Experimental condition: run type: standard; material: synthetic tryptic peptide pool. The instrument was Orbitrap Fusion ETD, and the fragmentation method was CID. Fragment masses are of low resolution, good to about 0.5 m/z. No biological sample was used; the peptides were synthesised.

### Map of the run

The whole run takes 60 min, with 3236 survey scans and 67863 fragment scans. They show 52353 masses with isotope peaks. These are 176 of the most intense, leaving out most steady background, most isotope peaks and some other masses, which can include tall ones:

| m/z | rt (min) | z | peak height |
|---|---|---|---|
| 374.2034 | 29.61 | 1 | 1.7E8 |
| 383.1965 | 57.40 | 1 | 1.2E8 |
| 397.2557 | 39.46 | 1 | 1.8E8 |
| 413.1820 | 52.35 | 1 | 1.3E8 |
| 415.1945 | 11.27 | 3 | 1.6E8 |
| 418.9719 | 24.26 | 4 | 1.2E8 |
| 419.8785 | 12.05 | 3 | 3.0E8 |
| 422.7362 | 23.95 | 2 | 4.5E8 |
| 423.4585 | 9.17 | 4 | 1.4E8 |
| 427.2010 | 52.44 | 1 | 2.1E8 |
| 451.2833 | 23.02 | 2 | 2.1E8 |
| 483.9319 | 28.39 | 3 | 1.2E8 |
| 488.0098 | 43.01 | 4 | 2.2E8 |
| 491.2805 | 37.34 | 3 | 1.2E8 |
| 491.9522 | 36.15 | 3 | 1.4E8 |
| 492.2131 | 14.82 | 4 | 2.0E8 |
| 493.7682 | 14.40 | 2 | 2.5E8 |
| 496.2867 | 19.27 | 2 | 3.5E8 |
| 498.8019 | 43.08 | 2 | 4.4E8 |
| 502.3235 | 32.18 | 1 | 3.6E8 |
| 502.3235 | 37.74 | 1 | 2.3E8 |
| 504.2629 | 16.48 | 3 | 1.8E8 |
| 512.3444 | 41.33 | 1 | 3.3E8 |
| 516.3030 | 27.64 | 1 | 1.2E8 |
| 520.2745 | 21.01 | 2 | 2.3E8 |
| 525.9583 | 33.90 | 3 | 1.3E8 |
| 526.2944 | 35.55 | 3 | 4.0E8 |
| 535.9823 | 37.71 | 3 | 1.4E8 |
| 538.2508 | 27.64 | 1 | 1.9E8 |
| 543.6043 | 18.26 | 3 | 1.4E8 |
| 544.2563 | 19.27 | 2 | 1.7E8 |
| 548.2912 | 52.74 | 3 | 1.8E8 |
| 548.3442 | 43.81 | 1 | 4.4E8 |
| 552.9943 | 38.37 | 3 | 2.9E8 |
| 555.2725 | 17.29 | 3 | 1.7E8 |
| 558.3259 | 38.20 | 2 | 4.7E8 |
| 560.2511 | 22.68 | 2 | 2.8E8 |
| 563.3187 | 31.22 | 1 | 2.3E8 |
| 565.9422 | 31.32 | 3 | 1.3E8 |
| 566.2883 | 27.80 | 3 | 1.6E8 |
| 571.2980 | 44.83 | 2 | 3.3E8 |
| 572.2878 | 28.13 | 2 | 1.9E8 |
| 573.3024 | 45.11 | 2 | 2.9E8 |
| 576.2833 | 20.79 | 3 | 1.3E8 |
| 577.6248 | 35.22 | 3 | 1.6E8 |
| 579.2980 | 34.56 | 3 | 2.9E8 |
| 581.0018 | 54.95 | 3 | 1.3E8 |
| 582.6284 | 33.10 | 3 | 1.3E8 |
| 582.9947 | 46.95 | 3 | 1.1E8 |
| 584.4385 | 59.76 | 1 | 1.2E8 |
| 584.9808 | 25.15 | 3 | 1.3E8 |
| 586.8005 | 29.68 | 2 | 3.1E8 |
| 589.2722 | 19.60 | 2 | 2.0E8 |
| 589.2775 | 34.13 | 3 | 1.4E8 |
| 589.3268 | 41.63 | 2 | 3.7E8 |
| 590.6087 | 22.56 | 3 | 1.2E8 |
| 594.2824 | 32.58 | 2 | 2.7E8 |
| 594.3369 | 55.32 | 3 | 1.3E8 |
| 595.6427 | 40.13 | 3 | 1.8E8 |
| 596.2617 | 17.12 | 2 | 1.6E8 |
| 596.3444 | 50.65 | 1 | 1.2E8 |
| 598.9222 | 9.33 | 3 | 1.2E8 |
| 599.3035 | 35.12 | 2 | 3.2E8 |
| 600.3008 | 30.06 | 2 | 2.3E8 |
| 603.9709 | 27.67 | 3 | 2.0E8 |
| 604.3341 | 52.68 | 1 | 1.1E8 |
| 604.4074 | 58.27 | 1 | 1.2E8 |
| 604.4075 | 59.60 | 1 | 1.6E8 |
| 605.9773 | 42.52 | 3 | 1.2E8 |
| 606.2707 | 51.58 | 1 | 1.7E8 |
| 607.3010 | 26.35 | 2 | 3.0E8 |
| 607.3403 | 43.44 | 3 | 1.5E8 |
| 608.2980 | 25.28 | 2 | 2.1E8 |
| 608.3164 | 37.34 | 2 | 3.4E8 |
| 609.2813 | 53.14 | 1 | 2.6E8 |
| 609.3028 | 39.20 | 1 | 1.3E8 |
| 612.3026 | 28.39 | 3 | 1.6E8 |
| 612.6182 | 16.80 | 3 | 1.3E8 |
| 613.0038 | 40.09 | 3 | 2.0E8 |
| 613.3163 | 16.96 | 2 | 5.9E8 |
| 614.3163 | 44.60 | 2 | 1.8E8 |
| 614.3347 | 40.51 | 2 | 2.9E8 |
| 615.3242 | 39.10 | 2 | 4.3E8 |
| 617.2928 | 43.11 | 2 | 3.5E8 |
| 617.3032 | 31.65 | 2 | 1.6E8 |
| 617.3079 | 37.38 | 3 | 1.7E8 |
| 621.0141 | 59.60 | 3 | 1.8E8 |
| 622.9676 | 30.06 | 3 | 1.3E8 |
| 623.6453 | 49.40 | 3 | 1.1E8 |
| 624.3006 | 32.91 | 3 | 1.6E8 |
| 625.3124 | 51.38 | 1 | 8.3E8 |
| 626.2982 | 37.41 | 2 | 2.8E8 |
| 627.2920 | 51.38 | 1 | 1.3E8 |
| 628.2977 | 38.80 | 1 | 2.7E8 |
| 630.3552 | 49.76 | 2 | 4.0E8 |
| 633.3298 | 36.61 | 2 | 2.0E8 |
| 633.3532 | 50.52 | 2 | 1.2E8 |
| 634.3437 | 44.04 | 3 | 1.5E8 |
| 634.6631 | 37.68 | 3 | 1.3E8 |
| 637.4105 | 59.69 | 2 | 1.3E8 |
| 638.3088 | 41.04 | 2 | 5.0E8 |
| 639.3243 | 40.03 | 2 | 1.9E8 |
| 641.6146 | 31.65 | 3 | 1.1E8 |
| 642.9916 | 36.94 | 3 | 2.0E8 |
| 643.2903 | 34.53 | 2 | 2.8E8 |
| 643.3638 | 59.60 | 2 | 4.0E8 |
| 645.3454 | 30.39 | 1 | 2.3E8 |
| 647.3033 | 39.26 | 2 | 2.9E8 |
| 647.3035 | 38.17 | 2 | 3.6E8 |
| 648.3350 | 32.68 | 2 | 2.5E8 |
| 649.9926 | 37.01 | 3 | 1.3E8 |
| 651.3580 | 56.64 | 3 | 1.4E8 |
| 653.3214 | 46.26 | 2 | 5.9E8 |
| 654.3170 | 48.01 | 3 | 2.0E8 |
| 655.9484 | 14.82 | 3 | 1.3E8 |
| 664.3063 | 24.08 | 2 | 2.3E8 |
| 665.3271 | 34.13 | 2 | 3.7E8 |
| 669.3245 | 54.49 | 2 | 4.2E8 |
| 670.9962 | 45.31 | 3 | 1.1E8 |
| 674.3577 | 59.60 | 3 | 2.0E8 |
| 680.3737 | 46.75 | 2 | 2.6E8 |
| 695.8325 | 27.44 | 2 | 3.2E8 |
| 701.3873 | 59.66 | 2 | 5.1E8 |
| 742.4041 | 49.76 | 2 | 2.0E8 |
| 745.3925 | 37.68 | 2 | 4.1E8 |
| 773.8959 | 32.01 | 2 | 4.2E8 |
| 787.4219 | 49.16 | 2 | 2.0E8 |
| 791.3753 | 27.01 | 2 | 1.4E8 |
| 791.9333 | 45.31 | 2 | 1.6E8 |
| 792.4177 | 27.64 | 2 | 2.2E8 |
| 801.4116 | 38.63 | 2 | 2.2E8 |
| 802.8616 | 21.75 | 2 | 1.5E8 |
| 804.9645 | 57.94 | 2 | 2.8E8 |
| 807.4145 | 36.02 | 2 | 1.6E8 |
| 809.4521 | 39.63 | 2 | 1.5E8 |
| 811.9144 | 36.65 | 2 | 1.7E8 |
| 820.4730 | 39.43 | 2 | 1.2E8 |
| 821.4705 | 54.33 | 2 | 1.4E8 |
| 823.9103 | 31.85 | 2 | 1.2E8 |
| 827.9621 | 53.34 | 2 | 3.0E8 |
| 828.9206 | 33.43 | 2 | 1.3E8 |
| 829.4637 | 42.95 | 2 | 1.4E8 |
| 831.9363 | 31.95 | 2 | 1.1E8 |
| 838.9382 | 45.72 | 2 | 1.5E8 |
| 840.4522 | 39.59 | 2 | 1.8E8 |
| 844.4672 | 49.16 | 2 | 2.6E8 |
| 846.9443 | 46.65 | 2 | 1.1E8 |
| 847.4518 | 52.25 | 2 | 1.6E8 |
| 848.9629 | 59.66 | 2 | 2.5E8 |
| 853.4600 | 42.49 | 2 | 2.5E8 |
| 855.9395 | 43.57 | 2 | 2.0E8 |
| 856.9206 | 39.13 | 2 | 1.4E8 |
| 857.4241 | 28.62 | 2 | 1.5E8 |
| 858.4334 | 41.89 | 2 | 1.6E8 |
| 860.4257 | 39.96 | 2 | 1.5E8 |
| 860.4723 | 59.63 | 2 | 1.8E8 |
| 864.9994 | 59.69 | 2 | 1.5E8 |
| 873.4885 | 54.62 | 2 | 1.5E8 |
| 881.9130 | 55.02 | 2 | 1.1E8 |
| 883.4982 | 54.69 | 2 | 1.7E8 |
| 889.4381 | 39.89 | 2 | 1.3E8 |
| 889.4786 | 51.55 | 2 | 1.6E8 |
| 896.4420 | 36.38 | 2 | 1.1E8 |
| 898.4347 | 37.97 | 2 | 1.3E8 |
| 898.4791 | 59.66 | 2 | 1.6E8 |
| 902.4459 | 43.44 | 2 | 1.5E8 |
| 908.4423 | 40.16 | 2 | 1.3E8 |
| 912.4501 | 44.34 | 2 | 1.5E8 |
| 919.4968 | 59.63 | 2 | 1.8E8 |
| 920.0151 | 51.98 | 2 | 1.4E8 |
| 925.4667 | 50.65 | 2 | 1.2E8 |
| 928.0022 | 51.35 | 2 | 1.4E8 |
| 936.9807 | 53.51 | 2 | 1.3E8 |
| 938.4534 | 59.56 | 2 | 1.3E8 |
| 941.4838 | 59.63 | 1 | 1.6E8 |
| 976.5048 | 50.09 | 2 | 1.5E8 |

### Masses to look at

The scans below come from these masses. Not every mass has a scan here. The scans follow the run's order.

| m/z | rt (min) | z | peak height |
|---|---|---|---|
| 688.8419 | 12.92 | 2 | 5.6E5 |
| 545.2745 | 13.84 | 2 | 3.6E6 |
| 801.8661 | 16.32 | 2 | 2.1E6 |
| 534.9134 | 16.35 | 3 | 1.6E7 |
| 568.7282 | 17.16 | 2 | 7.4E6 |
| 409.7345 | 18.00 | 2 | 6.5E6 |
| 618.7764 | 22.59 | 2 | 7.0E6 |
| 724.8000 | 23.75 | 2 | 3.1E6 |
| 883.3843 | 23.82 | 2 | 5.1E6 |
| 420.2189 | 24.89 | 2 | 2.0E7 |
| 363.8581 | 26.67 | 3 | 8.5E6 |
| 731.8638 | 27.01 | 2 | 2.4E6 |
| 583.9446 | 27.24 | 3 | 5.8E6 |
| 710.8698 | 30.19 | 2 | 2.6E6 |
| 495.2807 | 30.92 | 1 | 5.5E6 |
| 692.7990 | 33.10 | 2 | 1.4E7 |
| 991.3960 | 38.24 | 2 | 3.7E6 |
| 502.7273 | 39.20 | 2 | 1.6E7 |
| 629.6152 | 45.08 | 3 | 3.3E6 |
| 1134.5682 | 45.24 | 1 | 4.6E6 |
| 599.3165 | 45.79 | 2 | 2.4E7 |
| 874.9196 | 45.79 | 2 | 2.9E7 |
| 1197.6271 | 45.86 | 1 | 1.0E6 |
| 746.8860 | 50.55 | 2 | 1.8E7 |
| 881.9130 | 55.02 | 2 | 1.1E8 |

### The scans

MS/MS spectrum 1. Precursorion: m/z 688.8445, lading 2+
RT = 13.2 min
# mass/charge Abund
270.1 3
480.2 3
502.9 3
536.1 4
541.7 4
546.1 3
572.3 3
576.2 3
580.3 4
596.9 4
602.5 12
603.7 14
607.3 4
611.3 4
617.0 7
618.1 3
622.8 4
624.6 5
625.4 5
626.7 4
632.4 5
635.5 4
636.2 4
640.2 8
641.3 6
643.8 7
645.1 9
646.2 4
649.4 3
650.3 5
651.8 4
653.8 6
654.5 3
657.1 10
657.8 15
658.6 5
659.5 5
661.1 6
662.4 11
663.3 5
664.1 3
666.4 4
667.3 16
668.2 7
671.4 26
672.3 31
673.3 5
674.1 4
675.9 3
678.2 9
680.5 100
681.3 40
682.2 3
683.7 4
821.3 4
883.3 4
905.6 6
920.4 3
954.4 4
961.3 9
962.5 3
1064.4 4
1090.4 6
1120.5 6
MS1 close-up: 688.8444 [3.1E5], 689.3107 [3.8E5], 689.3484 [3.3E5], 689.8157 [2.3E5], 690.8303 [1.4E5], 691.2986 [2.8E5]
Identified fragments: none made
What it could be: not identified

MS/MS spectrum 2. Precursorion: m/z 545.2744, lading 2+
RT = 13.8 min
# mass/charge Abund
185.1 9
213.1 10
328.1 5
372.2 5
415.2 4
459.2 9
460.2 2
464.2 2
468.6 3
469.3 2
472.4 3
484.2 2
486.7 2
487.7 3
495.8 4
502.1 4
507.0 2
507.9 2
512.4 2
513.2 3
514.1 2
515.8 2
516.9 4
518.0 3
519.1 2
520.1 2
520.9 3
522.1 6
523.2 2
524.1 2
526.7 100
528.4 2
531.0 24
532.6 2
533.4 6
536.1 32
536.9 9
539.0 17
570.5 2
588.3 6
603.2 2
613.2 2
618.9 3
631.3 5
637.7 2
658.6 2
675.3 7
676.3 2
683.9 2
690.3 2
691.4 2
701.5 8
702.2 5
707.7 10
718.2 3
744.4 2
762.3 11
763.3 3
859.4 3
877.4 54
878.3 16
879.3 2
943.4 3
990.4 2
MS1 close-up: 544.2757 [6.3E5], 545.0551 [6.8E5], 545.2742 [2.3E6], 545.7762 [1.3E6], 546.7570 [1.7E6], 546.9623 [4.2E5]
Identified fragments: 185.1 a2, 213.1 b2, 328.1 b3, 372.2 y3, 415.2 b4, 459.2 y4, 460.2 y4+i, 495.8 y9(2+), 502.1 b5, 536.1 precursor-H2O(2+), 588.3 y5, 631.3 b6, 675.3 y6, 676.3 y6+i, 690.3 a7, 718.2 b7, 762.3 y7, 763.3 y7+i, 859.4 y8-H2O, 877.4 y8, 878.3 y8+i, 943.4 b9, 990.4 y9
What it could be: {"VLDSSESPQK": "99%"}

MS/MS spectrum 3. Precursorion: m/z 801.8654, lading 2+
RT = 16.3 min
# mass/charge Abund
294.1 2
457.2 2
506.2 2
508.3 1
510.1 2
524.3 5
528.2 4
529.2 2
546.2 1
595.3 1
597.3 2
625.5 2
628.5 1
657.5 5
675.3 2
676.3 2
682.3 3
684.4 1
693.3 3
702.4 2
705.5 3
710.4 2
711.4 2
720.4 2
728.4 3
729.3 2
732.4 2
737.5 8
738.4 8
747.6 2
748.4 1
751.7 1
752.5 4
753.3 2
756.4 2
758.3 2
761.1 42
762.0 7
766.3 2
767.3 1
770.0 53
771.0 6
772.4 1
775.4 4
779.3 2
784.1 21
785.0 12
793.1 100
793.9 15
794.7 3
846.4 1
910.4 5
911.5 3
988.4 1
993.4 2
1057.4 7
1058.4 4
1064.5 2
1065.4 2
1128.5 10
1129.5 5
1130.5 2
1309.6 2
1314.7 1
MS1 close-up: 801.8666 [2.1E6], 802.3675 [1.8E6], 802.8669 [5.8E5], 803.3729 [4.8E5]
Identified fragments: 294.1 y2, 528.2 b5-H2O, 595.3 y5, 657.5 y12(2+), 675.3 b6-H2O, 676.3 b6-NH3, 682.3 y6, 693.3 b6, 728.4 y13-H2O(2+), 737.5 y13(2+), 793.1 precursor-H2O(2+), 910.4 y8, 911.5 y8+i, 1057.4 y9, 1058.4 y9+i, 1128.5 y10, 1129.5 y10+i, 1309.6 b12
What it could be: {"EC(+57.02)GKAFNNSSTLM(+15.99)K": "99%"}

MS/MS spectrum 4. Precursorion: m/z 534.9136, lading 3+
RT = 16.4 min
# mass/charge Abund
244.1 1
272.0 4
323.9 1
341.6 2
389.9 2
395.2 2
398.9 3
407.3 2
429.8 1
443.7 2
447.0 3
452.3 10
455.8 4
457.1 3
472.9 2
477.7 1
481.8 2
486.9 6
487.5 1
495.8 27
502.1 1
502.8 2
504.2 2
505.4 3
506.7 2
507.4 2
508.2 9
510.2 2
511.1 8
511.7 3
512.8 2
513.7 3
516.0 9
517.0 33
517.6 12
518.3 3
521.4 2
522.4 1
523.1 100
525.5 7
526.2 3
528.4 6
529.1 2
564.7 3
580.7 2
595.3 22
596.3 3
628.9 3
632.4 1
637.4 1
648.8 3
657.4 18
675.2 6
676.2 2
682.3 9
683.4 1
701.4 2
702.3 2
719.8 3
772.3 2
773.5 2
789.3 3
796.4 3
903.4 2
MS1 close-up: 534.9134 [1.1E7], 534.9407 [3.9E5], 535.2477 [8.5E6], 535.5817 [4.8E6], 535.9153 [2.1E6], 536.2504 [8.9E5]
Same neutral mass as scan 3, in a different charge state and at about the same time. The peaks in common include scan 3's y5, y6 and y12(2+).
Identified fragments: 272.0 b2-H2O, 398.9 y7(2+), 407.3 y3, 452.3 b8-H2O(2+), 455.8 y8(2+), 457.1 b4-H2O, 495.8 b9-H2O(2+), 508.2 y4, 564.7 y10(2+), 595.3 y5, 596.3 y5+i, 628.9 y11(2+), 657.4 y12(2+), 675.2 b6-H2O, 676.2 b6-H2O+i, 682.3 y6, 683.4 y6+i, 789.3 b7-H2O, 796.4 y7
What it could be: {"EC(+57.02)GKAFNNSSTLM(+15.99)K": "99%"}

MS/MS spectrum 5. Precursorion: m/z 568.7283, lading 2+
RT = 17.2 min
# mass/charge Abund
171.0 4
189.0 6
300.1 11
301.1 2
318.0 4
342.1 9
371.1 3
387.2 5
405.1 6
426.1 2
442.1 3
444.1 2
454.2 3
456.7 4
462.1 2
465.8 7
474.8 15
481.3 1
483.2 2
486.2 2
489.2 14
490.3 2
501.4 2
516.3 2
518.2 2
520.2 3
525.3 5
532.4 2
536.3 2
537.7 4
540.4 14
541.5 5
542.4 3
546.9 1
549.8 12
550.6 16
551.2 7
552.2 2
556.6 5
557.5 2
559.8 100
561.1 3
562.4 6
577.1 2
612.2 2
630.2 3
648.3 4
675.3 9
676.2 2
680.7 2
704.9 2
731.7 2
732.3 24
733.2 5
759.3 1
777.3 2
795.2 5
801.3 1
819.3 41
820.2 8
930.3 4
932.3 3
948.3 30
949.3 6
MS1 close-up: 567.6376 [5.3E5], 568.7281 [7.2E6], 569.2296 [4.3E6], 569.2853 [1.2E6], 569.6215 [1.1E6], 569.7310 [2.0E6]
Identified fragments: 171.0 b2-H2O, 189.0 b2, 300.1 b3-H2O, 318.0 b3, 342.1 y3, 387.2 b4-H2O, 405.1 b4, 444.1 b5-H2O, 462.1 b5, 474.8 y9(2+), 489.2 y4, 490.3 y4+i, 525.3 y10(2+), 559.8 precursor-H2O(2+), 577.1 b6, 630.2 b7-H2O, 648.3 b7, 675.3 y6, 676.2 y6+i, 732.3 y7, 733.2 y7+i, 777.3 b8-H2O, 795.2 b8, 819.3 y8, 820.2 y8+i, 930.3 y9-H2O, 932.3 b9, 948.3 y9, 949.3 y9+i
What it could be: {"STESGDAFHGE": "99%"}

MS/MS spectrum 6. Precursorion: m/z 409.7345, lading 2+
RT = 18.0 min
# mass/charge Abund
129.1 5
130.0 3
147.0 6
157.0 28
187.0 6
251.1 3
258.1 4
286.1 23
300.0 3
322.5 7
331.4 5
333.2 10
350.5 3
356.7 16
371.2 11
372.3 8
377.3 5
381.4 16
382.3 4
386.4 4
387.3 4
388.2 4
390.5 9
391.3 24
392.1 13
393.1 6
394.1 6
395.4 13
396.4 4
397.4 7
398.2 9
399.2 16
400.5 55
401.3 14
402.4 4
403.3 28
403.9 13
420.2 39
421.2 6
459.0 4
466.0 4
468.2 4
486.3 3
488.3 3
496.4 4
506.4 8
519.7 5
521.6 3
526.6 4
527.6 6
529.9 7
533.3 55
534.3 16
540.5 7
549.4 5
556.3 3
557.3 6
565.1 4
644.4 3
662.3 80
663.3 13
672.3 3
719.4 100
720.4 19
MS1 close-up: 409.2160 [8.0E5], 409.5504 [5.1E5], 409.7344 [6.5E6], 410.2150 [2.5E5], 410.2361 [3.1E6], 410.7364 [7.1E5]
Identified fragments: 147.0 y1, 157.0 b2, 258.1 a3, 286.1 b3, 333.2 y3, 371.2 a4, 399.2 b4, 400.5 precursor-H2O(2+), 420.2 y4, 421.2 y4+i, 468.2 b5-H2O, 486.3 b5, 533.3 y5, 534.3 y5+i, 662.3 y6, 663.3 y6+i, 672.3 b7, 719.4 y7, 720.4 y7+i
What it could be: {"VGEISSVK": "99%"}

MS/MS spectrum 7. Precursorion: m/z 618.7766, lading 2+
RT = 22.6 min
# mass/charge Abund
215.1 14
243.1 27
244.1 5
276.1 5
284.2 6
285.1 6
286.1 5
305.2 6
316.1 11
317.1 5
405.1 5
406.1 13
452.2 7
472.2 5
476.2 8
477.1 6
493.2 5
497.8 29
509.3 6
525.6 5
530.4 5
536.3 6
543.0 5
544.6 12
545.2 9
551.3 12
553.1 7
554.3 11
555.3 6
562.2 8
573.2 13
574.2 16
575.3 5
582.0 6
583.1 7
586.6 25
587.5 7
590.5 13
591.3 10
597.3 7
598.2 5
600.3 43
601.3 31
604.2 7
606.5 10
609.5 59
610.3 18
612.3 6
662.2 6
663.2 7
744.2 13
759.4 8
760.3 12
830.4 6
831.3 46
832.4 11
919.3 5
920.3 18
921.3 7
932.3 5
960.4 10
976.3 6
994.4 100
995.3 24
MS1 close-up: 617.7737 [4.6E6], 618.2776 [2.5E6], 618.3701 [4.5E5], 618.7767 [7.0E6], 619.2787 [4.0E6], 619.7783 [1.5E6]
Identified fragments: 215.1 a2, 243.1 b2, 305.2 y3, 406.1 b3, 452.2 y4, 476.2 b4-NH3, 493.2 b4, 497.8 y8(2+), 562.2 y9(2+), 597.3 y5-H2O, 604.2 b5-H2O, 609.5 precursor-H2O(2+), 744.2 y6, 831.3 y7, 832.4 y7+i, 932.3 b7, 976.3 y8-H2O, 994.4 y8, 995.3 y8+i
What it could be: {"LEYSEYM(+15.99)TGK": "99%"}

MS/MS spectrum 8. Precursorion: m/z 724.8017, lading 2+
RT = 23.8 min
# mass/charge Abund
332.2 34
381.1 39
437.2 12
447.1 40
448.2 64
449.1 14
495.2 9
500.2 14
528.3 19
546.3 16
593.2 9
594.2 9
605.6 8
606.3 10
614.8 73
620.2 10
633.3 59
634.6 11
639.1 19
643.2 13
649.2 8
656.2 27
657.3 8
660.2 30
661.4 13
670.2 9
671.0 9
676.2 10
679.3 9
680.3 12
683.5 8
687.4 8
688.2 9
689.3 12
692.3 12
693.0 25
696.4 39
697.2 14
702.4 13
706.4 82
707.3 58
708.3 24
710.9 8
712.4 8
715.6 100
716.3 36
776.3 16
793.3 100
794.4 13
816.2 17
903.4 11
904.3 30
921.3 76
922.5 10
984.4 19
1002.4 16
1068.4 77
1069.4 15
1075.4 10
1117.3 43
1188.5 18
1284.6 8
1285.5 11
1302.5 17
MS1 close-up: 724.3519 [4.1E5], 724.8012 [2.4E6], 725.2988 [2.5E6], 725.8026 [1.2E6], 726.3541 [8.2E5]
Identified fragments: 332.2 y3, 381.1 b3, 447.1 y4, 500.2 a4, 528.3 y5-H2O or b4, 546.3 y5, 614.8 y10(2+), 633.3 y6, 639.1 b5-NH3, 643.2 y11(2+), 656.2 b5, 657.3 b5+i, 715.6 precursor-H2O(2+), 776.3 y7-NH3, 793.3 y7, 794.4 y7+i, 816.2 b6, 903.4 y8-H2O or b7, 904.3 y8-NH3, 921.3 y8, 922.5 y8+i, 984.4 b8-H2O, 1002.4 b8, 1068.4 y9, 1069.4 y9+i, 1117.3 b9, 1285.5 y11, 1302.5 b11
What it could be: {"YGC(+57.02)FQC(+57.02)SVDGQK": "99%"}

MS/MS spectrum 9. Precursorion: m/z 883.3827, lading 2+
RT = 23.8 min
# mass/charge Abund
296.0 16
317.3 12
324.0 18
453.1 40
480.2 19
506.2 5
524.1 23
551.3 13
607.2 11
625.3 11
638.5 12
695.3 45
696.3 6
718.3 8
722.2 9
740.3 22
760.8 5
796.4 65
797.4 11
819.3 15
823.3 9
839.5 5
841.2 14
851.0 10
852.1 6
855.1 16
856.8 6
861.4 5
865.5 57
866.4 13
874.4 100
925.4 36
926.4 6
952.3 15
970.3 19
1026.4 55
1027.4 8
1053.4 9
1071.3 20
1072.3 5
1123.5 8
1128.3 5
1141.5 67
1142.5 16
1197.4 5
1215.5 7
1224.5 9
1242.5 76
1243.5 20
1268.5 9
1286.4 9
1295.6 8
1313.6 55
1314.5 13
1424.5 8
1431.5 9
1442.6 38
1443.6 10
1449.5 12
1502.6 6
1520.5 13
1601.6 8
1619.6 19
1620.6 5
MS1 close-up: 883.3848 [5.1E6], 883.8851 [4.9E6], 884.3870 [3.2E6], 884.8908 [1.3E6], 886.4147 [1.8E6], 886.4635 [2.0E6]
Identified fragments: 296.0 a2, 317.3 y3, 324.0 b2, 453.1 b3, 480.2 y4, 506.2 b4-H2O, 524.1 b4, 551.3 y5, 607.2 b5-H2O, 625.3 b5, 638.5 y6, 695.3 y7, 696.3 y7+i, 722.2 b6-H2O, 740.3 b6, 796.4 y8, 797.4 y8+i, 823.3 b7-H2O, 841.2 b7, 874.4 precursor-H2O(2+), 925.4 y9, 926.4 y9+i, 952.3 b8-H2O, 970.3 b8, 1026.4 y10, 1027.4 y10+i, 1053.4 b9-H2O, 1071.3 b9, 1072.3 b9+i, 1123.5 y11-H2O, 1128.3 b10, 1141.5 y11, 1142.5 y11+i, 1197.4 b11-H2O, 1215.5 b11, 1224.5 y12-H2O, 1242.5 y12, 1243.5 y12+i, 1268.5 b12-H2O, 1286.4 b12, 1295.6 y13-H2O, 1313.6 y13, 1314.5 y13+i, 1424.5 y14-H2O, 1431.5 b13-H2O, 1442.6 y14, 1443.6 y14+i, 1449.5 b13, 1502.6 b14-H2O, 1520.5 b14, 1601.6 b15-H2O, 1619.6 b15, 1620.6 b15+i
What it could be: {"C(+57.02)YEATDTETGSAYAVK": "99%"}

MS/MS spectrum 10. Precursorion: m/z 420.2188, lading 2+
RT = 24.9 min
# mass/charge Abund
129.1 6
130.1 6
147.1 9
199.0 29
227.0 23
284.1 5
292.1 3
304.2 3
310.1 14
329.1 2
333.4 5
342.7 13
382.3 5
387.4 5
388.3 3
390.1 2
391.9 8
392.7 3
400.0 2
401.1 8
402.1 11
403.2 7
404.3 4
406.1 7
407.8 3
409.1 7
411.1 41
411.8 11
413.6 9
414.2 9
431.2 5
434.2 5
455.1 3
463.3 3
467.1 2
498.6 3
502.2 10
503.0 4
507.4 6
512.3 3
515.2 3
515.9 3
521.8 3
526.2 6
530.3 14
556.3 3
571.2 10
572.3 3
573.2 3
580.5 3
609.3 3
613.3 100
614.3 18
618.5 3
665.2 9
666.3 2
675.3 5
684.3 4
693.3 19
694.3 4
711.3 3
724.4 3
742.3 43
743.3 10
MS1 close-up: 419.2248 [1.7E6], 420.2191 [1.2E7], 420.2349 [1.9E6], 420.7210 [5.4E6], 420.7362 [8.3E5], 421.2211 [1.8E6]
Identified fragments: 129.1 y1-H2O, 147.1 y1, 199.0 a2, 227.0 b2, 284.1 b3, 292.1 y2-H2O, 310.1 y2, 409.1 y3, 411.1 precursor-H2O(2+), 431.2 b4, 502.2 a5, 512.3 b5-H2O, 530.3 b5, 556.3 y4, 613.3 y5, 614.3 y5+i, 665.2 a6, 675.3 b6-H2O, 693.3 b6, 694.3 b6+i, 724.4 y6-H2O, 742.3 y6, 743.3 y6+i
What it could be: {"PEGFVYK": "99%"}

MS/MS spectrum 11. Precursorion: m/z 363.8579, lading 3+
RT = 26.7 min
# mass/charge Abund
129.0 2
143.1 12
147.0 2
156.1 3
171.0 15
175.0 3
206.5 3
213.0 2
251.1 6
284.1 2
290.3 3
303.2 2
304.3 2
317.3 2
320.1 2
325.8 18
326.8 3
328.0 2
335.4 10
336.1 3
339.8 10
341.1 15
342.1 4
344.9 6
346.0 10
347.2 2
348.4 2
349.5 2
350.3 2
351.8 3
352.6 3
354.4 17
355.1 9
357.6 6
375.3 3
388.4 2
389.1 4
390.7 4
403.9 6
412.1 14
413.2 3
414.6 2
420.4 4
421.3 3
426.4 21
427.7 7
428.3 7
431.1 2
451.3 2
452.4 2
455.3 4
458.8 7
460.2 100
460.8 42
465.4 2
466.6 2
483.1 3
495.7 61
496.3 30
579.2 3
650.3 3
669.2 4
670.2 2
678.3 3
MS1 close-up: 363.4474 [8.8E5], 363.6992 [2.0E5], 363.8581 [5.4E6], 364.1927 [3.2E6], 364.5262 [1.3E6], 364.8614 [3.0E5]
Identified fragments: 156.1 y1, 171.0 b2, 335.4 y7(2+), 339.8 b6(2+), 341.1 y4, 412.1 y5, 413.2 y5+i, 460.2 y9(2+), 483.1 y6, 495.7 y10(2+), 669.2 y7, 670.2 y7+i, 678.3 b6
What it could be: {"VALHWAAGAGH": "99%"}

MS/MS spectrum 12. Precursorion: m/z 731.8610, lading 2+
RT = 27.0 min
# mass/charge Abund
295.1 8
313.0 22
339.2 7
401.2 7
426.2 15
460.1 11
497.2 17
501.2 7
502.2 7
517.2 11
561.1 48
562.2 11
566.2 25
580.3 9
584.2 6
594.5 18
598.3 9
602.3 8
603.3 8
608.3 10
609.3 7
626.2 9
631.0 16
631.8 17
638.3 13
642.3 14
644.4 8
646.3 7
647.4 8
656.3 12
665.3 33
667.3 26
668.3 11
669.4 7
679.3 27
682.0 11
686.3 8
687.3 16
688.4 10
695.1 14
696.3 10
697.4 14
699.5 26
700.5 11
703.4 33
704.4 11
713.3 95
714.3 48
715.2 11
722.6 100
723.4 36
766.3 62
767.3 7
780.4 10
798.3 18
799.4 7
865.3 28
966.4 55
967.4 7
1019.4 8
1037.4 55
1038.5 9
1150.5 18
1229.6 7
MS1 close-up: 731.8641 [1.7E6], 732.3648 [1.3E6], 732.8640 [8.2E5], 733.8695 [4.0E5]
Identified fragments: 295.1 b3-H2O, 313.0 b3, 426.2 b4, 497.2 b5, 580.3 b6-H2O, 598.3 b6, 608.3 y5, 665.3 y6, 679.3 b7-H2O, 697.4 b7, 722.6 precursor-H2O(2+), 766.3 y7, 767.3 y7+i, 780.4 b8-H2O, 798.3 b8, 799.4 b8+i, 865.3 y8, 966.4 y9, 967.4 y9+i, 1019.4 y10-H2O, 1037.4 y10, 1038.5 y10+i, 1150.5 y11, 1229.6 b12
What it could be: {"PSQIATVTGNMESK": "99%"}

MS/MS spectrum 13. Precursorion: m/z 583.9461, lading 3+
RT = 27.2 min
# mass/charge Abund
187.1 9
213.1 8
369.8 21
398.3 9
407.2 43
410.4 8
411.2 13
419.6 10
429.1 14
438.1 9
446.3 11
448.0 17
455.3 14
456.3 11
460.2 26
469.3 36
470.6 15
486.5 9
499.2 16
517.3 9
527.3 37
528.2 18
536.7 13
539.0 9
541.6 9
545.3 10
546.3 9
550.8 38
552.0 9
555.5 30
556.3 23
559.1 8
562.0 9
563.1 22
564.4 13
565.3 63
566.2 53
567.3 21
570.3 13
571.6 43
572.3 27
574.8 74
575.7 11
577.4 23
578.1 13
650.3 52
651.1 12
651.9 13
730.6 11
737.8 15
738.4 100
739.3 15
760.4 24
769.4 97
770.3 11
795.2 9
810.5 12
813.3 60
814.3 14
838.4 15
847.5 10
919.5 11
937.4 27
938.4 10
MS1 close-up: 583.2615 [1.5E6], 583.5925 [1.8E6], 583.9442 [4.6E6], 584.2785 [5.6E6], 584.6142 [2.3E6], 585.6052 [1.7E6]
Identified fragments: 213.1 b2, 407.2 y6(2+), 419.6 b9(2+), 469.3 b10(2+), 550.8 b11(2+), 563.1 y4, 578.1 precursor-H2O(3+), 650.3 y5, 651.1 y5+i, 651.9 b13(2+), 769.4 y14(2+), 795.2 y6-H2O, 813.3 y6, 814.3 y6+i, 838.4 b9, 937.4 b10, 938.4 b10+i
What it could be: {"VIASHEGGSVYSDWSR": "90%"}

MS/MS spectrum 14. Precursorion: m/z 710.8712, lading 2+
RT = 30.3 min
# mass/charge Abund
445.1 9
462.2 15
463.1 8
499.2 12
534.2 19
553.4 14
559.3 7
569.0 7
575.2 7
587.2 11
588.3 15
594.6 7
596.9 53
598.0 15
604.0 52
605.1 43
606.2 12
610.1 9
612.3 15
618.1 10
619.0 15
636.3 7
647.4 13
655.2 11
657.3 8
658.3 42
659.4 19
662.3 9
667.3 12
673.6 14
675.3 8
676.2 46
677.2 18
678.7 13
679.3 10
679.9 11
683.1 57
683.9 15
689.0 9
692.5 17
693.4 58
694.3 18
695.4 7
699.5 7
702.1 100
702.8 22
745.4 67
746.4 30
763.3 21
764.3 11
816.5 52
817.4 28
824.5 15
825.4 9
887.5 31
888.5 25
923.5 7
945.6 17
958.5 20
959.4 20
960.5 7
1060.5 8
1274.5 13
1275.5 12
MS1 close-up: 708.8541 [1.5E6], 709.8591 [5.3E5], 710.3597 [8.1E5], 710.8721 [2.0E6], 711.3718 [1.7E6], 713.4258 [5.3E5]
Identified fragments: 445.1 b4-H2O, 462.2 y4, 463.1 b4, 534.2 b5, 553.4 y11(2+), 587.2 b6-H2O, 604.0 y12(2+), 658.3 y6, 659.4 y6+i, 676.2 b7, 677.2 b7+i, 702.1 precursor-H2O(2+), 745.4 y7, 746.4 y7+i, 763.3 b8, 764.3 b8+i, 816.5 y8, 817.4 y8+i, 887.5 y9, 958.5 y10, 959.4 b10, 960.5 b10+i, 1060.5 b11, 1274.5 b13, 1275.5 b13+i
What it could be: {"DVTM(+15.99)AAASPVTLTK": "99%"}

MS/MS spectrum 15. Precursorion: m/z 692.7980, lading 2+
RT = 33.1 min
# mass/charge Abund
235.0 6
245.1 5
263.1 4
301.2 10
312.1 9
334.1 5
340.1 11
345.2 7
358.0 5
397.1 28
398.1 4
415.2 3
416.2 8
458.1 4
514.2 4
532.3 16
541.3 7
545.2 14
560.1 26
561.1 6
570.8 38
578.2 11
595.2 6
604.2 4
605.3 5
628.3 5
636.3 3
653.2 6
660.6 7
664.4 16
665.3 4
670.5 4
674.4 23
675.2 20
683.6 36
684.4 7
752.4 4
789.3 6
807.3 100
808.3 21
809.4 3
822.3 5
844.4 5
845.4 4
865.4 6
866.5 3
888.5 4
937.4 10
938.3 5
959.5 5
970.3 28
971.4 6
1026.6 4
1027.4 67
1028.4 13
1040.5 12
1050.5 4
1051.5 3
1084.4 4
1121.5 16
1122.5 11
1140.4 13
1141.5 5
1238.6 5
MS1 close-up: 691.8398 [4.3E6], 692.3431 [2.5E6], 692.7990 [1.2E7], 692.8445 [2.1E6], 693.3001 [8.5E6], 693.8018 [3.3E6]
Identified fragments: 245.1 b2, 301.2 y3, 340.1 b3-H2O, 358.0 b3, 397.1 b4-H2O, 415.2 b4, 416.2 y4, 514.2 y9(2+), 545.2 y5, 560.1 b5-H2O, 570.8 y10(2+), 578.2 b5, 628.3 y11(2+), 683.6 precursor-H2O(2+), 789.3 y7-H2O, 807.3 y7, 808.3 y7+i, 822.3 b7-H2O, 970.3 y8, 971.4 y8+i, 1027.4 y9, 1028.4 y9+i, 1084.4 b9, 1140.4 y10
What it could be: {"EDIGYDFEDGPK": "99%"}

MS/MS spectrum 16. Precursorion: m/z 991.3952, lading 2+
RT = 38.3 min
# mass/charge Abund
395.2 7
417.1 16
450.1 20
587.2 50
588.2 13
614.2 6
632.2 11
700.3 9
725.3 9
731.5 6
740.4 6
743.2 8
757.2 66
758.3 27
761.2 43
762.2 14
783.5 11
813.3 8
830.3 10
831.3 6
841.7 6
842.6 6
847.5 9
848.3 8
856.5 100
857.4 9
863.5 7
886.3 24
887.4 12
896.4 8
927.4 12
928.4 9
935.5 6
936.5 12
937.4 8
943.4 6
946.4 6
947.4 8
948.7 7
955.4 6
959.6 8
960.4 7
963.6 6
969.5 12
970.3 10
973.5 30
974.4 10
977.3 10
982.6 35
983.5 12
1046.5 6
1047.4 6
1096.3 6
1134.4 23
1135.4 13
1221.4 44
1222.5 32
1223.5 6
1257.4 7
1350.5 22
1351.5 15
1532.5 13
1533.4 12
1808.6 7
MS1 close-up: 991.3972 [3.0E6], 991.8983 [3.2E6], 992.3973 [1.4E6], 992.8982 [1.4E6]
Identified fragments: 417.1 b3, 450.1 y3, 587.2 y4, 588.2 y4+i, 614.2 b5-H2O, 632.2 b5, 700.3 y5, 743.2 b6-H2O, 757.2 y6, 758.3 y6+i, 761.2 b6, 762.2 b6+i, 783.5 y13(2+), 830.3 b7-H2O, 863.5 y14(2+), 886.3 y7, 887.4 y7+i, 977.3 b8-H2O, 982.6 precursor-H2O(2+), 1096.3 b9, 1134.4 y9, 1135.4 y9+i, 1221.4 y10, 1222.5 y10+i, 1350.5 y11, 1351.5 y11+i, 1532.5 b13, 1533.4 b13+i
What it could be: {"C(+39.99)LC(+57.02)SQESFTEGLHC(+57.02)DR": "75%"}

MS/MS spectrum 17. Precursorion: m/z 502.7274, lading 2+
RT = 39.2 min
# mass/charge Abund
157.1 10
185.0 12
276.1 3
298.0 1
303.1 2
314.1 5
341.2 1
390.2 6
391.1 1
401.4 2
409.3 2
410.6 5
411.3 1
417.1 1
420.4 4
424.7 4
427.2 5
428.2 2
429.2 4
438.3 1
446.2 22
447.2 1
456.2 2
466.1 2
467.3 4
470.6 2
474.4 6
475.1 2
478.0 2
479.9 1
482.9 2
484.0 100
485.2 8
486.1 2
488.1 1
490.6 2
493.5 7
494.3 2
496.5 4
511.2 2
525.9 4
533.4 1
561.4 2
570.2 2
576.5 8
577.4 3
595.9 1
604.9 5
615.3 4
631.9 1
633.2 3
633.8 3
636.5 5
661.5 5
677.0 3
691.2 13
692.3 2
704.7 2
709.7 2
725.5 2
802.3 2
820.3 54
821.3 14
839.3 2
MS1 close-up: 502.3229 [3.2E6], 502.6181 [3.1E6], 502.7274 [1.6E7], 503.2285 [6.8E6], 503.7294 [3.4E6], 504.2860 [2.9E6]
Identified fragments: 157.1 a2, 185.0 b2, 314.1 b3, 390.2 y3, 391.1 y3+i, 429.2 b4, 467.3 y7(2+), 615.3 b5, 691.2 y5, 692.3 y5+i, 802.3 y6-H2O, 820.3 y6
What it could be: {"AIEDWSHF": "99%"}

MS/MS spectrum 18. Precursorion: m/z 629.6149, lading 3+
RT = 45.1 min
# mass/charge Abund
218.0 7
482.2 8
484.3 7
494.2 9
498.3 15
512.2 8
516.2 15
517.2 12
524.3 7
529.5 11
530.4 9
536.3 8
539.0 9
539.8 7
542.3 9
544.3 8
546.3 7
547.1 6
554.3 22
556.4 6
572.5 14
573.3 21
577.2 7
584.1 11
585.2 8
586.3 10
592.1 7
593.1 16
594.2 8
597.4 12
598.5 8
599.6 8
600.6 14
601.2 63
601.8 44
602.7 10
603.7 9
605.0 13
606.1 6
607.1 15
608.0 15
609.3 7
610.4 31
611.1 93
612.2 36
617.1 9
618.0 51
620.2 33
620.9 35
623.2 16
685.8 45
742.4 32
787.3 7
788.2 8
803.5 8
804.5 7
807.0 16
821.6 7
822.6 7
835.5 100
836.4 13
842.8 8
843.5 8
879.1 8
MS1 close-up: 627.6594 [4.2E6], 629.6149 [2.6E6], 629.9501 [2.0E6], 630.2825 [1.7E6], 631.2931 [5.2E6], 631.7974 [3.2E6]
Identified fragments: none made
What it could be: not identified

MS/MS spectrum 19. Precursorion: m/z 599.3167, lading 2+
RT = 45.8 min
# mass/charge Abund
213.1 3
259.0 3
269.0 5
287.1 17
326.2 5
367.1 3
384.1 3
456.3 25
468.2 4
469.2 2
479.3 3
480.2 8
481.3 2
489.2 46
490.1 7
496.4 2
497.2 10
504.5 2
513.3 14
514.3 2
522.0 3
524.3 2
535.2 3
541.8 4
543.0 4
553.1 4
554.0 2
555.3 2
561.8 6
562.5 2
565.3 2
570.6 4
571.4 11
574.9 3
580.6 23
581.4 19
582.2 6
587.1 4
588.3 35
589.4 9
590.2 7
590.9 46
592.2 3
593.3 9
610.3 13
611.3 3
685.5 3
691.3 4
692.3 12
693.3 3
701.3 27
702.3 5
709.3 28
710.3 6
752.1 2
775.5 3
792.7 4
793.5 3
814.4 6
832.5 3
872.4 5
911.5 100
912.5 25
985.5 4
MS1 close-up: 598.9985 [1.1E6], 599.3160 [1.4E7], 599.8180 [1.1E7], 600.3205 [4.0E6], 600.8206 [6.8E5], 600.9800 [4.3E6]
Identified fragments: 213.1 y2, 259.0 a3, 269.0 b3-H2O, 287.1 b3, 326.2 y3, 367.1 b4-NH3, 384.1 b4, 456.3 y8(2+), 479.3 b5-H2O, 480.2 b5-NH3, 481.3 b5-NH3+i, 489.2 y4, 490.1 y4+i, 497.2 b5, 513.3 y9(2+), 541.8 y10(2+), 588.3 y5, 589.4 y5+i, 593.3 b6-NH3, 610.3 b6, 611.3 b6+i, 691.3 b7-H2O, 692.3 b7-NH3, 693.3 b7-NH3+i, 701.3 y6, 702.3 y6+i, 709.3 b7, 710.3 b7+i, 814.4 y7, 872.4 b8, 911.5 y8, 912.5 y8+i, 985.5 b9
What it could be: {"DGNPIIVYLHG": "99%"}

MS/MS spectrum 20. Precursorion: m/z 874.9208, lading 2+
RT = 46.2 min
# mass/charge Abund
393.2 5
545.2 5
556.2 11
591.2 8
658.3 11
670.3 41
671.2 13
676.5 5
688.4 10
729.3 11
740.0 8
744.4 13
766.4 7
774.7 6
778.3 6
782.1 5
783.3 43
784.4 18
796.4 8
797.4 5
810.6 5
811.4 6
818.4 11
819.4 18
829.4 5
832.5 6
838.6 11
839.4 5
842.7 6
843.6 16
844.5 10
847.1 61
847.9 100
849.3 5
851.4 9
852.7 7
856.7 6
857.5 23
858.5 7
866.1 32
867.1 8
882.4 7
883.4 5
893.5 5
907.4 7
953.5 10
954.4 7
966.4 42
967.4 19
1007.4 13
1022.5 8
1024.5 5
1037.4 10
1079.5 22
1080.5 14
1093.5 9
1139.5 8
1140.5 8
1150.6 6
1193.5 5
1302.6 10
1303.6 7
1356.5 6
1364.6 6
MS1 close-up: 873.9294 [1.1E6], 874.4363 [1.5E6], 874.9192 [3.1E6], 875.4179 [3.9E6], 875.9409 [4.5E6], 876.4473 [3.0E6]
Identified fragments: 393.2 y3, 556.2 y4, 670.3 y5, 671.2 y5+i, 766.4 y6-NH3, 778.3 b7-H2O, 783.3 y6, 784.4 y6+i, 796.4 b7, 797.4 b7+i, 849.3 b8-H2O, 866.1 precursor-H2O(2+), 882.4 y7, 883.4 y7+i, 953.5 y8, 954.4 y8+i, 966.4 b9, 967.4 b9+i, 1007.4 y9-NH3, 1024.5 y9, 1079.5 b10, 1080.5 b10+i, 1139.5 y10, 1193.5 b11, 1302.6 y11, 1303.6 y11+i, 1356.5 b12
What it could be: {"DAFIYDAAVLNYM(+15.99)AR": "99%"}

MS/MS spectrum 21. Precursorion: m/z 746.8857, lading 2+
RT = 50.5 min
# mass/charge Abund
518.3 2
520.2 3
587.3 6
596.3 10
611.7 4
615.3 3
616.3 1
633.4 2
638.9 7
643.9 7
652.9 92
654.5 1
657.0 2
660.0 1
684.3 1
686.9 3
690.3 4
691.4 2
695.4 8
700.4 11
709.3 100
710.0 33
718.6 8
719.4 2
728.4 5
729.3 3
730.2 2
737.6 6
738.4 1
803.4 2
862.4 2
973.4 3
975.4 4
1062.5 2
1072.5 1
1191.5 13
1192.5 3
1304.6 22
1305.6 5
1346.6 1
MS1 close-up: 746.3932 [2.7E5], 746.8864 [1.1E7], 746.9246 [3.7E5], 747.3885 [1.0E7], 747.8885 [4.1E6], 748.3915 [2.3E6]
Identified fragments: 518.3 y5, 520.2 b5, 596.3 b12(2+), 652.9 b13(2+), 690.3 b7, 691.4 b7+i, 700.4 b14-H2O(2+), 709.3 b14(2+), 728.4 y7-H2O, 862.4 b9, 973.4 y10, 975.4 b10, 1062.5 b11, 1191.5 b12, 1192.5 b12+i, 1304.6 b13, 1305.6 b13+i
What it could be: {"HGPEVGLGDLSEIIG": "98%"}

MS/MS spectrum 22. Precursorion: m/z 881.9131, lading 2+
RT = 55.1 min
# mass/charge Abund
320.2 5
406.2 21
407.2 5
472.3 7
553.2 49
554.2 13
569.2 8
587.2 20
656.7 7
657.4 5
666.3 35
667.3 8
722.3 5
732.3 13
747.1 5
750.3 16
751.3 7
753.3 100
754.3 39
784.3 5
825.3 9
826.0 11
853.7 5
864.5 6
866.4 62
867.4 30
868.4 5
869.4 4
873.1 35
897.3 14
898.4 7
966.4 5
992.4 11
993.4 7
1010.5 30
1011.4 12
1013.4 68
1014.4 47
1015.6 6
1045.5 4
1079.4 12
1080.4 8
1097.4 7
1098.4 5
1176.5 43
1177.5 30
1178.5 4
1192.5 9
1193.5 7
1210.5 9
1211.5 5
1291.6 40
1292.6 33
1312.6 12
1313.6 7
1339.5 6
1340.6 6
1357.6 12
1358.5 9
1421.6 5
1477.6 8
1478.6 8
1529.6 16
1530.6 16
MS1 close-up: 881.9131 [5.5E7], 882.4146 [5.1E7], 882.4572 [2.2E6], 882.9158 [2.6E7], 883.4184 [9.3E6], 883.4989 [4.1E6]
Identified fragments: 406.2 y4, 407.2 y4+i, 472.3 b5, 553.2 y5, 554.2 y5+i, 569.2 b6-H2O, 587.2 b6, 666.3 y6, 667.3 y6+i, 722.3 a7, 732.3 b7-H2O, 750.3 b7, 751.3 b7+i, 753.3 y7, 754.3 y7+i, 825.3 y15(2+), 866.4 y8, 867.4 y8+i, 873.1 precursor-H2O(2+), 897.3 b8, 898.4 b8+i, 992.4 b9-H2O, 993.4 b9-H2O+i, 1010.5 b9, 1011.4 b9+i, 1013.4 y9, 1014.4 y9+i, 1079.4 b10-H2O, 1097.4 b10, 1098.4 b10+i, 1176.5 y10, 1177.5 y10+i, 1192.5 b11-H2O, 1210.5 b11, 1211.5 b11+i, 1291.6 y11, 1292.6 y11+i, 1339.5 b12-H2O, 1357.6 b12, 1358.5 b12+i, 1477.6 y13, 1478.6 y13+i, 1529.6 b14, 1530.6 b14+i
What it could be: {"IGDGEDYFLSLFGDSK": "99%"}

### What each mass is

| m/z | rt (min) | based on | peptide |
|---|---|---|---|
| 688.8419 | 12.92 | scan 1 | not assigned |
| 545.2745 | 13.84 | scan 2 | VLDSSESPQK |
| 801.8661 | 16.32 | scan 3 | EC(+57.02)GKAFNNSSTLM(+15.99)K |
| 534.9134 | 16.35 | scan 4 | EC(+57.02)GKAFNNSSTLM(+15.99)K |
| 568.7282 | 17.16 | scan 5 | STESGDAFHGE |
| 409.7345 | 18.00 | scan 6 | VGEISSVK |
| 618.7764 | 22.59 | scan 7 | LEYSEYM(+15.99)TGK |
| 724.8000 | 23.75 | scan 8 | YGC(+57.02)FQC(+57.02)SVDGQK |
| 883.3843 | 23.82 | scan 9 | C(+57.02)YEATDTETGSAYAVK |
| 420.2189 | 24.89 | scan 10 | PEGFVYK |
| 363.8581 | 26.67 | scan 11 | VALHWAAGAGH |
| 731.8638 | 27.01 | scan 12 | PSQIATVTGNMESK |
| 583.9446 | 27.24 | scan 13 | VIASHEGGSVYSDWSR |
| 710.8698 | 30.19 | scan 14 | DVTM(+15.99)AAASPVTLTK |
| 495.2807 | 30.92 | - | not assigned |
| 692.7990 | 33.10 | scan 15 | EDIGYDFEDGPK |
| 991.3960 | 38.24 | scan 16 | C(+39.99)LC(+57.02)SQESFTEGLHC(+57.02)DR (uncertain) |
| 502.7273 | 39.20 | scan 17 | AIEDWSHF |
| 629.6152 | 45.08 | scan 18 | not assigned |
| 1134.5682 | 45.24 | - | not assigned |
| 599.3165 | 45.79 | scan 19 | DGNPIIVYLHG |
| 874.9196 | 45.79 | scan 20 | DAFIYDAAVLNYM(+15.99)AR |
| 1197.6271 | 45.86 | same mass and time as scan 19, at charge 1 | DGNPIIVYLHG |
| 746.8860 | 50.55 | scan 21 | HGPEVGLGDLSEIIG |
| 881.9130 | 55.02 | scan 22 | IGDGEDYFLSLFGDSK |